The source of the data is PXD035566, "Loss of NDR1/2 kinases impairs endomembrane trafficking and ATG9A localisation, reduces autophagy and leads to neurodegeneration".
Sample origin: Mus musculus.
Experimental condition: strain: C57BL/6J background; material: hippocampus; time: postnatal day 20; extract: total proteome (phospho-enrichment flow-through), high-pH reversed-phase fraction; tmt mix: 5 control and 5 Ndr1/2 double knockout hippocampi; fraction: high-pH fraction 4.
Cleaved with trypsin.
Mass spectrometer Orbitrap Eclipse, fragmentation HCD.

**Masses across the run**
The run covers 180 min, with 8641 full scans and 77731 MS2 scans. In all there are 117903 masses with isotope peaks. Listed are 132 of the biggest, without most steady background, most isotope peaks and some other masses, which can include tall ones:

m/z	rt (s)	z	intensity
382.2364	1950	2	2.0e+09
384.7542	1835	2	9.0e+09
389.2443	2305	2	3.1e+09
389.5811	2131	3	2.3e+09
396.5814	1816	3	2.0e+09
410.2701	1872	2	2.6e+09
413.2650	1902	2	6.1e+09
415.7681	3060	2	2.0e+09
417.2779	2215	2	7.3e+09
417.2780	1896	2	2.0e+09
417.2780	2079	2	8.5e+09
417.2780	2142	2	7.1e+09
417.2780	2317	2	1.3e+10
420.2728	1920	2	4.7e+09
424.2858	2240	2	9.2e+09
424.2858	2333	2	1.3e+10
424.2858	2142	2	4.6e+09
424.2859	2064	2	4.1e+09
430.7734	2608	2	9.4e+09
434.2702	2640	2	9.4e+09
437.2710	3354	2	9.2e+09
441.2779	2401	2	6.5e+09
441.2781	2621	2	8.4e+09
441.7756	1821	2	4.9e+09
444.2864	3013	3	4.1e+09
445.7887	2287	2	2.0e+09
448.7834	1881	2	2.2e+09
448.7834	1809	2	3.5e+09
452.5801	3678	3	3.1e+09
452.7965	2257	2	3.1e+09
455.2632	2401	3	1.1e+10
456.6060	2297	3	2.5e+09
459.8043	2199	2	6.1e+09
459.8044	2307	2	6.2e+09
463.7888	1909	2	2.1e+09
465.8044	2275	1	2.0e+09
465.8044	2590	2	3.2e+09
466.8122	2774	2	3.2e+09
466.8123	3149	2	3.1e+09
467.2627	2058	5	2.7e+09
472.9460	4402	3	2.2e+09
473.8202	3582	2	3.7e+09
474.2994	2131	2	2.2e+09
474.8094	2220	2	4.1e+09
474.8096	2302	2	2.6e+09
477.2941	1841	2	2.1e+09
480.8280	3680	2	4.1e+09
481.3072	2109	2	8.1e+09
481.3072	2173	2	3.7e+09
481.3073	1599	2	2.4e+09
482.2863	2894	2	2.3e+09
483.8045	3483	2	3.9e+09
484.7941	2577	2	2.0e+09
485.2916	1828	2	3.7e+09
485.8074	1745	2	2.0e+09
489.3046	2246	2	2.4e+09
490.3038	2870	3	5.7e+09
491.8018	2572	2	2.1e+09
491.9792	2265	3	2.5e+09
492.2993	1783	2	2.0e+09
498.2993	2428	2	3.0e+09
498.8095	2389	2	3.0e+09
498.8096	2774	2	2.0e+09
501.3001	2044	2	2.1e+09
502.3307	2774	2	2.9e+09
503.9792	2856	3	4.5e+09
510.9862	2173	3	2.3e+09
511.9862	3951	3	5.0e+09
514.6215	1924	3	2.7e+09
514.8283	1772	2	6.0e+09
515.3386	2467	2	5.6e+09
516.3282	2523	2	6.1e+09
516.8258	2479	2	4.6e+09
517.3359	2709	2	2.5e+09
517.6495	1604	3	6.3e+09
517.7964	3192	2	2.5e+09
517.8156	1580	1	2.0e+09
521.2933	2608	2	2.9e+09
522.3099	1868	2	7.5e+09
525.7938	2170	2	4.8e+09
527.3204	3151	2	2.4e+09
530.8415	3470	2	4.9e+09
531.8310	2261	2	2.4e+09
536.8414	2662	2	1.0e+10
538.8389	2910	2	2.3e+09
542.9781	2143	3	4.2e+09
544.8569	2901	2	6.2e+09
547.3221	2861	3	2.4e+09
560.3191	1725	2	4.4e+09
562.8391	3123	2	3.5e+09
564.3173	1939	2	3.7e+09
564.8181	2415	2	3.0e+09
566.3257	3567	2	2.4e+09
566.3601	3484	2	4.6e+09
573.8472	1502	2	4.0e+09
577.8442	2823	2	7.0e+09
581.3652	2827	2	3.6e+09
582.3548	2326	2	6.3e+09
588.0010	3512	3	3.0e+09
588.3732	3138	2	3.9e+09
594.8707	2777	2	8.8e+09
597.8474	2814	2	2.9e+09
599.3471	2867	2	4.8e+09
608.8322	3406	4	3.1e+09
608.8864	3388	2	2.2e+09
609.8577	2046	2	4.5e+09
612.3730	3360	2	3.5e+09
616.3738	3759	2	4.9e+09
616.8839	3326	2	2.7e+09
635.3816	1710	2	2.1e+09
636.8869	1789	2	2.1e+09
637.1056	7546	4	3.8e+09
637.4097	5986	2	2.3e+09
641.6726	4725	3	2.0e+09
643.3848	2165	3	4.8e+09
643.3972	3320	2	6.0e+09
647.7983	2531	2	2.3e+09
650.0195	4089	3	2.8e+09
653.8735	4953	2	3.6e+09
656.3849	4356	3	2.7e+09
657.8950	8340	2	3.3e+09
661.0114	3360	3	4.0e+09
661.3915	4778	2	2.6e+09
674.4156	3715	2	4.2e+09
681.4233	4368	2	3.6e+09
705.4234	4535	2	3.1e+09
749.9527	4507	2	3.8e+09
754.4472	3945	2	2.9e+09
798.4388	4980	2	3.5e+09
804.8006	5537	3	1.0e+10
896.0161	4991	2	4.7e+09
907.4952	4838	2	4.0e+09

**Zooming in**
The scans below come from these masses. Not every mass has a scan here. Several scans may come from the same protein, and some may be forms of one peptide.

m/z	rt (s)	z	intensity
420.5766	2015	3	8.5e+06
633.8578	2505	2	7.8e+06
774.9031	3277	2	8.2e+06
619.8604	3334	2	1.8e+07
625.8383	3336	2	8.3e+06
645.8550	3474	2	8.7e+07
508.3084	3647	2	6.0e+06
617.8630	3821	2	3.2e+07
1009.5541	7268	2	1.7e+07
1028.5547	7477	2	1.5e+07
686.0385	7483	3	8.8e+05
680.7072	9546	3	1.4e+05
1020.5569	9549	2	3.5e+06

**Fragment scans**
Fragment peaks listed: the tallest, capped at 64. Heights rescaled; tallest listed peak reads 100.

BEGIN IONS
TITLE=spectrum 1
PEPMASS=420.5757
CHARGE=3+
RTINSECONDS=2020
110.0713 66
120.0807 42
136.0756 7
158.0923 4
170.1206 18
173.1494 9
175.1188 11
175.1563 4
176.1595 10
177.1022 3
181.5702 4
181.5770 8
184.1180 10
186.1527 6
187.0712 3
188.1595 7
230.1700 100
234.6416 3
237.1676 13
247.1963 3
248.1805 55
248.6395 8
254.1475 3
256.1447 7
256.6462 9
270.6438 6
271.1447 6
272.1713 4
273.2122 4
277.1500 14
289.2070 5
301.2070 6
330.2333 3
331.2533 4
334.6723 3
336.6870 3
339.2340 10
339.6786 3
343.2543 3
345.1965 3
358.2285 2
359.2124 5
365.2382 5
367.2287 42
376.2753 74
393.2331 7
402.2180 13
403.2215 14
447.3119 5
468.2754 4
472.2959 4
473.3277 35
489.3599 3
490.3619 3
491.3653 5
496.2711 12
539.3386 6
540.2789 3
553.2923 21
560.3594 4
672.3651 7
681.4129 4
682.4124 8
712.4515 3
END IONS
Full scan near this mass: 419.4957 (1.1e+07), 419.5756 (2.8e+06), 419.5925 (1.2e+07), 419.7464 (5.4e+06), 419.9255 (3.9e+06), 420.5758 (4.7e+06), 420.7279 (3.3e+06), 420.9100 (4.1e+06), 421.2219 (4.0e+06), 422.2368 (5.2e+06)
Leading candidate: (tmt)-HEGFSPK(tmt)
Certainty: very high
Peaks accounted for: whole tag at 230.1700 | y1 at 376.2753 | immonium H at 110.0713 | b1 at 367.2287 | immonium F at 120.0807 | y2 at 473.3277 | b3 at 553.2923 | b3²⁺ at 277.1500 | y2²⁺ at 237.1676 | b2 at 496.2711 | b1²⁺ at 184.1180 | a1 at 339.2340 | b2²⁺ at 248.6395 | y3-NH3²⁺ at 272.1713 | a2 at 468.2754 | y3 at 560.3594 | internal EG at 187.0712

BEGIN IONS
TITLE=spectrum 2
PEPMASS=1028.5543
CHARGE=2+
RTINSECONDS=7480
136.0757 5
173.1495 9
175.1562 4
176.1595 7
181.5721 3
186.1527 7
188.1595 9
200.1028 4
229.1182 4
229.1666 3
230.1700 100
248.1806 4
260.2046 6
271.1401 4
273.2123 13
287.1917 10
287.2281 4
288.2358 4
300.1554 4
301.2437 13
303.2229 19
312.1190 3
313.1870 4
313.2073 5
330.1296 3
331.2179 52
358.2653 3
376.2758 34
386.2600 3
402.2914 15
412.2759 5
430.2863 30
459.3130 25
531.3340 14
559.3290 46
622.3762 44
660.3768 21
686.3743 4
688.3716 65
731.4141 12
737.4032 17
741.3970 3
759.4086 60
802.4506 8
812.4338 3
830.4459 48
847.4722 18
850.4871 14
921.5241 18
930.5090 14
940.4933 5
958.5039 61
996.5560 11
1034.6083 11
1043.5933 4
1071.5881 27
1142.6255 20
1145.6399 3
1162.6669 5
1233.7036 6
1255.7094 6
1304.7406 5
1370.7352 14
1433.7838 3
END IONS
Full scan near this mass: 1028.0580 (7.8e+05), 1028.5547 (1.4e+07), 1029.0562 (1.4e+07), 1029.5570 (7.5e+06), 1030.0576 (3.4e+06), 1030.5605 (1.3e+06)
Leading candidate: (tmt)-TVEEAAQLALDYM(ox)K(tmt)
Certainty: very high
Peaks accounted for: whole tag at 230.1700 | b4 at 688.3716 | b7 at 958.5039 | b5 at 759.4086 | b1 at 331.2179 | b6 at 830.4459 | b3 at 559.3290 | y3-CH4SO at 622.3762 | y1 at 376.2758 | b2 at 430.2863 | b8 at 1071.5881 | y2-CH4SO at 459.3130 | a4 at 660.3768 | b9 at 1142.6255 | a1 at 303.2229 | y6-CH4SO at 921.5241 | y4-CH4SO at 737.4032 | a2 at 402.2914 | b11 at 1370.7352 | a3 at 531.3340 | a7 at 930.5090 | y5-CH4SO at 850.4871 | a5 at 731.4141 | y7-CH4SO at 1034.6083 | parent-CH4SO²⁺ at 996.5560 | a6 at 802.4506 | y9-CH4SO at 1233.7036 | b10 at 1255.7094 | y10-CH4SO at 1304.7406 | immonium Y at 136.0757 | y8-CH4SO at 1162.6669 | b2-H2O at 412.2759 | b7-H2O at 940.4933 | a8 at 1043.5933 | internal AQ at 200.1028 | internal AQL at 313.1870 | y3 at 686.3743 | internal AAQ at 271.1401 | internal VE at 229.1182 | internal ALD at 300.1554 | b5-H2O at 741.3970 | y1-H2O at 358.2653 | internal EEA-H2O at 312.1190 | internal EEA at 330.1296 | y11-CH4SO at 1433.7838 | b6-H2O at 812.4338

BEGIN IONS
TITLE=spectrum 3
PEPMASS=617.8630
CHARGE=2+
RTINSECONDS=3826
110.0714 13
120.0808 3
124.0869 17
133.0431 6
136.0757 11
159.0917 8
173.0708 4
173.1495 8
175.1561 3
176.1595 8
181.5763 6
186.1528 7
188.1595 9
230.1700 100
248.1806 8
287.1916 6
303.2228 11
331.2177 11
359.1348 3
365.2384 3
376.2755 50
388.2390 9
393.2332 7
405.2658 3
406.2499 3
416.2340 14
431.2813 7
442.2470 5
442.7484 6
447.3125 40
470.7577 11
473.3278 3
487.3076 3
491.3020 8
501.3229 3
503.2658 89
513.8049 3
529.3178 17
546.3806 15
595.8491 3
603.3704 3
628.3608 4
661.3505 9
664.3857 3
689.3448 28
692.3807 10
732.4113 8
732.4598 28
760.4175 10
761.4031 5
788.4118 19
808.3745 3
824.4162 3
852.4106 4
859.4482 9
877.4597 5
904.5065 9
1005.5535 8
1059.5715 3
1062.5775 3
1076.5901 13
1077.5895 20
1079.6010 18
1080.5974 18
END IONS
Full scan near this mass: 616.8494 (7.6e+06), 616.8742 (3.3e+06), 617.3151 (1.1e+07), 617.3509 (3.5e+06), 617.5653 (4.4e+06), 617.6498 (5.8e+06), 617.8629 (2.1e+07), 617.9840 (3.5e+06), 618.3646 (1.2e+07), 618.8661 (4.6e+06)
Leading candidate: (tmt)-TGDWVAK(tmt)
Certainty: very high
Peaks accounted for: whole tag at 230.1700 | b3 at 503.2658 | y1 at 376.2755 | y2 at 447.3125 | b4 at 689.3448 | y4 at 732.4598 | b5 at 788.4118 | y3 at 546.3806 | b1 at 331.2177 | a1 at 303.2228 | a5 at 760.4175 | y6 at 904.5065 | b6 at 859.4482 | b2 at 388.2390 | a4 at 661.3505 | immonium W at 159.0917 | internal GDW at 359.1348
Probably mixed in: (tmt)-GELYC(cam)LPC(cam)HDK(tmt)/3 at m/z 617.32, with b2 at 416.2340 | y2 at 491.3020 | b3 at 529.3178 | y3 at 628.3608 | b4 at 692.3807 | b5 at 852.4106

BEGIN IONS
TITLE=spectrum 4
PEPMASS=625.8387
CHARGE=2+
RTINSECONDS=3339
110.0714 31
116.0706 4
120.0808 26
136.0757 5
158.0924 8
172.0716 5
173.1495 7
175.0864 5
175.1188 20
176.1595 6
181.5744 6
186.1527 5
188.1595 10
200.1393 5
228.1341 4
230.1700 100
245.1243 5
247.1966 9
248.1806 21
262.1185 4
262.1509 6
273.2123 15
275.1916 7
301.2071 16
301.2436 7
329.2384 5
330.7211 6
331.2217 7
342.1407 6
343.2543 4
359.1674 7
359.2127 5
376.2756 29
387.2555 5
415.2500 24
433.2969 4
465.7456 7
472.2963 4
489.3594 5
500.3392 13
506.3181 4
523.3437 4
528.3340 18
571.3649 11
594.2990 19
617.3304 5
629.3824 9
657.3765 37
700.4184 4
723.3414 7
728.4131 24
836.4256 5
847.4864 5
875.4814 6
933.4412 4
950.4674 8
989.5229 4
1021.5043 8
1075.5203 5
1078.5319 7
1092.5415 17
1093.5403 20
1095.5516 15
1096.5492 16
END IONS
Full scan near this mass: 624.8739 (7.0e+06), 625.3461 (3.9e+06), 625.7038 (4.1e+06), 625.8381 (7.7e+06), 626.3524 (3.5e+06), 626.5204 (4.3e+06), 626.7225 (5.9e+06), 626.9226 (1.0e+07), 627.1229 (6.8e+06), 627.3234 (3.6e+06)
Leading candidate: (tmt)-ANIEAFNSR
Certainty: very high
Peaks accounted for: whole tag at 230.1700 | b4 at 657.3765 | immonium F at 120.0808 | b5 at 728.4131 | b2 at 415.2500 | y1 at 175.1188 | y5 at 594.2990 | b3 at 528.3340 | b1 at 301.2071 | a1 at 273.2123 | a3 at 500.3392 | a4 at 629.3824 | y8 at 950.4674 | y1-NH3 at 158.0924 | y3-NH3 at 359.1674 | y6 at 723.3414 | y2 at 262.1509 | b6 at 875.4814 | parent-NH3²⁺ at 617.3304 | a6 at 847.4864 | y2-NH3 at 245.1243 | y7 at 836.4256 | a2 at 387.2555 | a5 at 700.4184 | b7 at 989.5229 | y8-NH3 at 933.4412

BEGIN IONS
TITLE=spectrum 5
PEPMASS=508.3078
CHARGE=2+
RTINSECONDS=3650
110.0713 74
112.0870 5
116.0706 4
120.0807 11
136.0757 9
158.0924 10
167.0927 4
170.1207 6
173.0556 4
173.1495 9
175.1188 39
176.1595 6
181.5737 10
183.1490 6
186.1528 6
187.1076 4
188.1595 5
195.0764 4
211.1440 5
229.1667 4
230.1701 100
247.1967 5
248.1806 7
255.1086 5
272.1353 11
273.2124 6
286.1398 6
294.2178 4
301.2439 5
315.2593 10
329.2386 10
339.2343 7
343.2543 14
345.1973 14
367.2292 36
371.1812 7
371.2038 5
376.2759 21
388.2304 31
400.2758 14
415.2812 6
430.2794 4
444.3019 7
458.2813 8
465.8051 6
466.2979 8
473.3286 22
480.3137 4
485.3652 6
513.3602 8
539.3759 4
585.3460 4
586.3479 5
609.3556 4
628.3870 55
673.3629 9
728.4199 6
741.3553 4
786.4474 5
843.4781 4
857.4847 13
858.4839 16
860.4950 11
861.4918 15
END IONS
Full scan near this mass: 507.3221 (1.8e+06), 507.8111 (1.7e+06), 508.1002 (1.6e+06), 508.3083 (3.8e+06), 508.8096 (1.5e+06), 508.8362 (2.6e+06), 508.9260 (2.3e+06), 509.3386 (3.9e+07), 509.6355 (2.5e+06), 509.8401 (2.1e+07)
Leading candidate: (tmt)-LGIDVNR
Certainty: high
Peaks accounted for: whole tag at 230.1701 | b4 at 628.3870 | y1 at 175.1188 | y3 at 388.2304 | b1 at 343.2543 | b2 at 400.2758 | y2-NH3 at 272.1353 | a1 at 315.2593 | y1-NH3 at 158.0924 | y6 at 673.3629 | b3 at 513.3602 | internal GID at 286.1398 | a3 at 485.3652 | immonium R-NH3 at 112.0870 | y3-NH3 at 371.2038

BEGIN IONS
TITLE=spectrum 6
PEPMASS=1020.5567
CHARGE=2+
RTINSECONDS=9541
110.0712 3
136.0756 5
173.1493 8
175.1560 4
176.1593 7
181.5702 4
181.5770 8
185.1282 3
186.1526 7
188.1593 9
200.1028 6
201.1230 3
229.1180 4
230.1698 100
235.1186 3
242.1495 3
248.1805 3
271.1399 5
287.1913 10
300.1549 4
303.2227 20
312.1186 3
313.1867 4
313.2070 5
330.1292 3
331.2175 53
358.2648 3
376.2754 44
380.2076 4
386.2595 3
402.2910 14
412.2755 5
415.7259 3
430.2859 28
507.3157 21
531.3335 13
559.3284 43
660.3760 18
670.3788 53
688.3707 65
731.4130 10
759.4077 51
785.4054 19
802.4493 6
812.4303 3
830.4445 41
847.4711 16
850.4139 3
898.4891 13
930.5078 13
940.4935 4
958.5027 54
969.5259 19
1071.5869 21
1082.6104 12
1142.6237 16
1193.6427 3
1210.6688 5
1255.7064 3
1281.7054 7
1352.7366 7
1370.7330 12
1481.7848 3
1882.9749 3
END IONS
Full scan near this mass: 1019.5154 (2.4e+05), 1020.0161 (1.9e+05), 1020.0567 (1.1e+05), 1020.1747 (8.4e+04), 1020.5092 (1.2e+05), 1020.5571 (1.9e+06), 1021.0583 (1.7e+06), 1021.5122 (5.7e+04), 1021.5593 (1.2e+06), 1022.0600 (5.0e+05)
Relative to scan 2, this peptide measures about 16.00 Da lighter. The peaks in common include scan 2's b5, b6, b7, b8, b9, b10, b11 and y1. Shifted by that mass: that scan's y3 to 670.3788.
Leading candidate: (tmt)-TVEEAAQLALDYMK(tmt)
Certainty: very high
Peaks accounted for: whole tag at 230.1698 | b4 at 688.3707 | b7 at 958.5027 | b1 at 331.2175 | y3 at 670.3788 | b5 at 759.4077 | y1 at 376.2754 | b3 at 559.3284 | b6 at 830.4445 | b2 at 430.2859 | b8 at 1071.5869 | y2 at 507.3157 | a1 at 303.2227 | y6 at 969.5259 | y4 at 785.4054 | a4 at 660.3760 | b9 at 1142.6237 | a2 at 402.2910 | a3 at 531.3335 | y5 at 898.4891 | a7 at 930.5078 | b11 at 1370.7330 | y7 at 1082.6104 | a5 at 731.4130 | y9 at 1281.7054 | y10 at 1352.7366 | a6 at 802.4493 | internal AQ at 200.1028 | internal AAQ at 271.1399 | immonium Y at 136.0756 | y8 at 1210.6688 | b2-H2O at 412.2755 | internal AQL at 313.1867 | b7-H2O at 940.4935 | internal VE at 229.1180 | internal ALD at 300.1549 | internal EEA-H2O at 312.1186 | internal QL at 242.1495 | y1-H2O at 358.2648 | b10 at 1255.7064 | internal EEA at 330.1292 | y8-NH3 at 1193.6427 | internal LA at 185.1282 | y11 at 1481.7848 | internal VE-CO at 201.1230 | b6-H2O at 812.4303

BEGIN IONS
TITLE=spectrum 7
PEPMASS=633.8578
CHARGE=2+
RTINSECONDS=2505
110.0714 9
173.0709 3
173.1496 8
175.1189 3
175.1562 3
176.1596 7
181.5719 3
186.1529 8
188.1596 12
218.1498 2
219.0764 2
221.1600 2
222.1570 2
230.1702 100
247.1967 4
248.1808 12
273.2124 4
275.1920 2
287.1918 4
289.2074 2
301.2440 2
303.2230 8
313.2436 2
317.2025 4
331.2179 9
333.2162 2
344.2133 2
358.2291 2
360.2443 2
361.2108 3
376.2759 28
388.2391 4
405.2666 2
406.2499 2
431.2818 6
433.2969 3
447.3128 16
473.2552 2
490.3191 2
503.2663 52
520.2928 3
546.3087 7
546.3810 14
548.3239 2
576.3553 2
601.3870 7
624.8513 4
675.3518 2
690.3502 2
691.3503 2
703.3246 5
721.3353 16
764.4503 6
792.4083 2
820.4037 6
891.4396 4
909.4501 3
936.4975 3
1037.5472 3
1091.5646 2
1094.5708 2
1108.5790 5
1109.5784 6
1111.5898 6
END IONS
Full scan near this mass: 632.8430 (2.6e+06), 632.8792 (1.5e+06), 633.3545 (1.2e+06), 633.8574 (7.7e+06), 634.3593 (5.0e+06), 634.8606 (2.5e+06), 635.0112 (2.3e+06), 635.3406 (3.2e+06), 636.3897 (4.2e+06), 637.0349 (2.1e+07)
Against scan 3, the neutral mass is about 31.99 Da heavier. Recurring here: scan 3's b1, b2, b3, y1, y2 and y3. Shifted by that mass: that scan's b4 to 721.3353, b5 to 820.4037, b6 to 891.4396, y4 to 764.4503, y6 to 936.4975.
Leading candidate: (tmt)-TGDW(diox)VAK(tmt)
Certainty: high
Peaks accounted for: whole tag at 230.1702 | b3 at 503.2663 | y1 at 376.2759 | y2 at 447.3128 | b4 at 721.3353 | y3 at 546.3810 | b1 at 331.2179 | a1 at 303.2230 | b5 at 820.4037 | y4 at 764.4503 | b4-H2O at 703.3246 | b6 at 891.4396 | b2 at 388.2391 | parent-H2O²⁺ at 624.8513 | y6 at 936.4975 | a5 at 792.4083 | a2 at 360.2443

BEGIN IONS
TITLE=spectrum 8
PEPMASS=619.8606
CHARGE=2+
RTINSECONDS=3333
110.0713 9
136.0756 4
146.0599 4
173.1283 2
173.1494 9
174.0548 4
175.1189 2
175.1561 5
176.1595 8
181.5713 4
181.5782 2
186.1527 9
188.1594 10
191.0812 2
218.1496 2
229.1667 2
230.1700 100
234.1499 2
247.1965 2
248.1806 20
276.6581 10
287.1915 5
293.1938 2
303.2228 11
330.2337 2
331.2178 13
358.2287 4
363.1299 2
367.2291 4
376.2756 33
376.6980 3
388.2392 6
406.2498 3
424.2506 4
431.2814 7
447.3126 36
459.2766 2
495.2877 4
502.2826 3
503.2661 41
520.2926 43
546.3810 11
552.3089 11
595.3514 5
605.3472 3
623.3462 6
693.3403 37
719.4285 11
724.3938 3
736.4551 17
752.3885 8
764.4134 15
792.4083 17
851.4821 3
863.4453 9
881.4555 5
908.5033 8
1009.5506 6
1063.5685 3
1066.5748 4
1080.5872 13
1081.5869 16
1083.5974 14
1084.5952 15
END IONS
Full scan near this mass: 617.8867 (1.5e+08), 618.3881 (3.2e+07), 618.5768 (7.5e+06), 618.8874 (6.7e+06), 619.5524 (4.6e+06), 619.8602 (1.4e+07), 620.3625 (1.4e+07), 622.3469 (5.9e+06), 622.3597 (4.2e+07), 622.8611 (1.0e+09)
Relative to scan 3, the neutral mass is about 4.00 Da heavier. Recurring here: scan 3's b1, b2, b3, y1, y2 and y3. Moved by the same mass: scan 3's b4 to 693.3403, b5 to 792.4083, b6 to 863.4453, y4 to 736.4551, y6 to 908.5033.
Leading candidate: (tmt)-TGDW(kyn)VAK(tmt)
Certainty: high
Peaks accounted for: whole tag at 230.1700 | b3 at 503.2661 | b4 at 693.3403 | y2 at 447.3126 | y1 at 376.2756 | b5 at 792.4083 | y4 at 736.4551 | a5 at 764.4134 | b1 at 331.2178 | a1 at 303.2228 | y3 at 546.3810 | y4-NH3 at 719.4285 | b6 at 863.4453 | y6 at 908.5033 | b2 at 388.2392 | y5 at 851.4821 | internal GDW(kyn) at 363.1299

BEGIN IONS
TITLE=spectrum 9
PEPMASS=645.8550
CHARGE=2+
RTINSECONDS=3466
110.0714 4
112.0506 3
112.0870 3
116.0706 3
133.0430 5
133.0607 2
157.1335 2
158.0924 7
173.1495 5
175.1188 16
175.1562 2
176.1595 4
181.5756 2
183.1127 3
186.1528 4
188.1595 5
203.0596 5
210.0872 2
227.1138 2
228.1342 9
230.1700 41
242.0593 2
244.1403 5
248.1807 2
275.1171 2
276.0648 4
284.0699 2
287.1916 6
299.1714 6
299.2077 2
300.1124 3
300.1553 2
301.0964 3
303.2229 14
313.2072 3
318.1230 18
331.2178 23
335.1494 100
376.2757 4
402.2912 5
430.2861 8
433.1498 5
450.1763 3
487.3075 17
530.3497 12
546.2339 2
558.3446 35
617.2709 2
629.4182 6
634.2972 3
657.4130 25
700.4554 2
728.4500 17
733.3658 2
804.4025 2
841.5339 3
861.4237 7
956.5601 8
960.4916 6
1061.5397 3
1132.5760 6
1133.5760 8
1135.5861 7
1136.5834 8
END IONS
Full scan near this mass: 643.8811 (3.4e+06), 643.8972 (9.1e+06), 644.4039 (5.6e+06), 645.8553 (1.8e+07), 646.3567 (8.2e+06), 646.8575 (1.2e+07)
Leading candidate: (tmt)-TVGAVALDC(cam)R
Certainty: very high
Peaks accounted for: y2 at 335.1494 | whole tag at 230.1700 | b4 at 558.3446 | b5 at 657.4130 | b1 at 331.2178 | y2-NH3 at 318.1230 | b3 at 487.3075 | b6 at 728.4500 | y1 at 175.1188 | a1 at 303.2229 | a4 at 530.3497 | internal VGA at 228.1342 | b2 at 430.2861 | b8 at 956.5601 | y8 at 861.4237 | y1-NH3 at 158.0924 | a5 at 629.4182 | internal GAVA at 299.1714 | y9 at 960.4916 | immonium C(cam) at 133.0430 | y3-NH3 at 433.1498 | a2 at 402.2912 | internal DC(cam) at 276.0648 | y5 at 634.2972 | immonium R-NH3 at 112.0870 | y3 at 450.1763 | b7 at 841.5339 | internal ALD at 300.1553 | y6 at 733.3658 | y4-NH3 at 546.2339 | y7 at 804.4025 | a6 at 700.4554 | y5-NH3 at 617.2709

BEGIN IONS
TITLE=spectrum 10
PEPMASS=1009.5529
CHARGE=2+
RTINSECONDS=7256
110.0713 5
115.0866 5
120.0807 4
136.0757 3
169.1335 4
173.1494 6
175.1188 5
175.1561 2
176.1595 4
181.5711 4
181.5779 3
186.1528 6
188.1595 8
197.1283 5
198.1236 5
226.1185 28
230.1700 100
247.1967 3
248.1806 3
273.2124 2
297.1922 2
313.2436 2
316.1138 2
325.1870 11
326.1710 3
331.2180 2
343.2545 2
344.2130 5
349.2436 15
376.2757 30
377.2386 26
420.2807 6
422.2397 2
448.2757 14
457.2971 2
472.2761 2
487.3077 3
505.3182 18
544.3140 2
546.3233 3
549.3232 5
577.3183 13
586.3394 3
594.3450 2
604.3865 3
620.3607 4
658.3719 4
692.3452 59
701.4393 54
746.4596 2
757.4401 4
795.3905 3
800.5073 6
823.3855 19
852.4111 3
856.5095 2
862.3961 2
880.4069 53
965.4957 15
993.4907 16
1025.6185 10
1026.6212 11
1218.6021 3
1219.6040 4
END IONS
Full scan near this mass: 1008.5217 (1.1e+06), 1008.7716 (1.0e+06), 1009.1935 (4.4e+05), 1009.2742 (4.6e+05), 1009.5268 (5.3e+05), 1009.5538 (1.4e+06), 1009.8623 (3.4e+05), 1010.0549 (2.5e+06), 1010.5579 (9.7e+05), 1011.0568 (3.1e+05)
Leading candidate: (tmt)-FAEDMGIPQVPVEK(tmt)
Certainty: very high
Peaks accounted for: whole tag at 230.1700 | b4 at 692.3452 | y4 at 701.4393 | b6 at 880.4069 | y1 at 376.2757 | internal PQ at 226.1185 | b1 at 377.2386 | b5 at 823.3855 | y2 at 505.3182 | b7 at 993.4907 | a7 at 965.4957 | a1 at 349.2436 | b2 at 448.2757 | b3 at 577.3183 | y7 M+1 at 1026.6212 | internal PQV at 325.1870 | y7 at 1025.6185 | a2 at 420.2807 | y5 at 800.5073 | a3 at 549.3232 | internal VP at 197.1283 | internal PQ-CO at 198.1236 | internal VP-CO at 169.1335 | b9 M+1 at 1219.6040 | immonium F at 120.0807 | y3 at 604.3865 | a6 at 852.4111 | a5 at 795.3905 | y2-H2O at 487.3077 | internal PVE at 326.1710 | b9 at 1218.6021 | b6-H2O at 862.3961 | internal PQVP at 422.2397 | internal AED at 316.1138

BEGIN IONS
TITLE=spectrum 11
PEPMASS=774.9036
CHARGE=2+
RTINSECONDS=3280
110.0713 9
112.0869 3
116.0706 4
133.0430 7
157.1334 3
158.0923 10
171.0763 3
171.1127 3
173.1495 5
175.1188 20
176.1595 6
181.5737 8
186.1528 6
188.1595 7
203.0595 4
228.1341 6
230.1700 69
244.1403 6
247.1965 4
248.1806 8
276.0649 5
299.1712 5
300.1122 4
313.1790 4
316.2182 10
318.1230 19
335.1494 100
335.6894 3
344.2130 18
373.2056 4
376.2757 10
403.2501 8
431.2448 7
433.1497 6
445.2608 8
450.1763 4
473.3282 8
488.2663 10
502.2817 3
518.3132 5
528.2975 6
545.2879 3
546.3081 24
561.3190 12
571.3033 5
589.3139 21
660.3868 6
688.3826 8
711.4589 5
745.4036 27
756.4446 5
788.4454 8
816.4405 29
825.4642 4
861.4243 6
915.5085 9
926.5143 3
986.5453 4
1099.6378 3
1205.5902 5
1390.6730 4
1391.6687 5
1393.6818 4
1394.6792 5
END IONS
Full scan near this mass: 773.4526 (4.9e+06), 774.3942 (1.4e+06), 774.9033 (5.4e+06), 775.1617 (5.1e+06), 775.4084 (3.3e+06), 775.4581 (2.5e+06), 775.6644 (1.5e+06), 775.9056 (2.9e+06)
Relative to scan 9, this peptide measures about 258.10 Da heavier. The peaks in common include scan 9's y1, y2, y3 and y8. Moved by the same mass: scan 9's b1 to 589.3139 (b4 here), b2 to 688.3826 (b5 here), b3 to 745.4036 (b6 here), b4 to 816.4405 (b7 here), b5 to 915.5085 (b8 here).
Leading candidate: (tmt)-NSGTVGAVALDC(cam)R
Certainty: very high
Peaks accounted for: y2 at 335.1494 | whole tag at 230.1700 | b7 at 816.4405 | b6 at 745.4036 | b4 at 589.3139 | y1 at 175.1188 | y2-NH3 at 318.1230 | b1 at 344.2130 | a4 at 561.3190 | b3 at 488.2663 | a1 at 316.2182 | y1-NH3 at 158.0923 | b8 at 915.5085 | b5 at 688.3826 | a2 at 403.2501 | a7 at 788.4454 | b2 at 431.2448 | immonium C(cam) at 133.0430 | y3-NH3 at 433.1497 | a5 at 660.3868 | y8 at 861.4243 | internal VGA at 228.1341 | internal GAVA at 299.1712 | internal DC(cam) at 276.0649 | b4-H2O at 571.3033 | y12 at 1205.5902 | y3 at 450.1763 | b9 at 986.5453 | b10 at 1099.6378 | immonium R-NH3 at 112.0869 | internal AV at 171.1127

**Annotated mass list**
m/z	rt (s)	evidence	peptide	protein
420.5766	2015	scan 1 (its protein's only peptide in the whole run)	(tmt)-HEGFSPK(tmt)	Samd14 (rests on one peptide)
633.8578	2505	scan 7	(tmt)-TGDW(diox)VAK(tmt)	Asrgl1
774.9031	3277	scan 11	(tmt)-NSGTVGAVALDC(cam)R	Asrgl1
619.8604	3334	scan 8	(tmt)-TGDW(kyn)VAK(tmt)	Asrgl1
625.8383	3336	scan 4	(tmt)-ANIEAFNSR	Strip2
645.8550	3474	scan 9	(tmt)-TVGAVALDC(cam)R	Asrgl1
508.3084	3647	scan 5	(tmt)-LGIDVNR	Strip2
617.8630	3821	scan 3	(tmt)-TGDWVAK(tmt)	Asrgl1
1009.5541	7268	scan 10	(tmt)-FAEDMGIPQVPVEK(tmt)	Asrgl1
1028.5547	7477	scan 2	(tmt)-TVEEAAQLALDYM(ox)K(tmt)	Asrgl1
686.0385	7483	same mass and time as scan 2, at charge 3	(tmt)-TVEEAAQLALDYM(ox)K(tmt)	Asrgl1
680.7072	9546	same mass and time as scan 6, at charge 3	(tmt)-TVEEAAQLALDYMK(tmt)	Asrgl1
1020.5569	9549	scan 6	(tmt)-TVEEAAQLALDYMK(tmt)	Asrgl1

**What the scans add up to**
- Scans 2, 3, 6, 7, 8, 9, 10 and 11: 5 peptides of Isoaspartyl peptidase/L-asparaginase (Asrgl1, Q8C0M9). These scans cover residues 142-155, 182-194, 260-273 and 288-294 of its 326 residues.
- Scans 4 and 5: 2 peptides of Striatin-interacting proteins 2 (Strip2, Q8C9H6). These scans cover residues 569-575 and 779-787 of its 844 residues.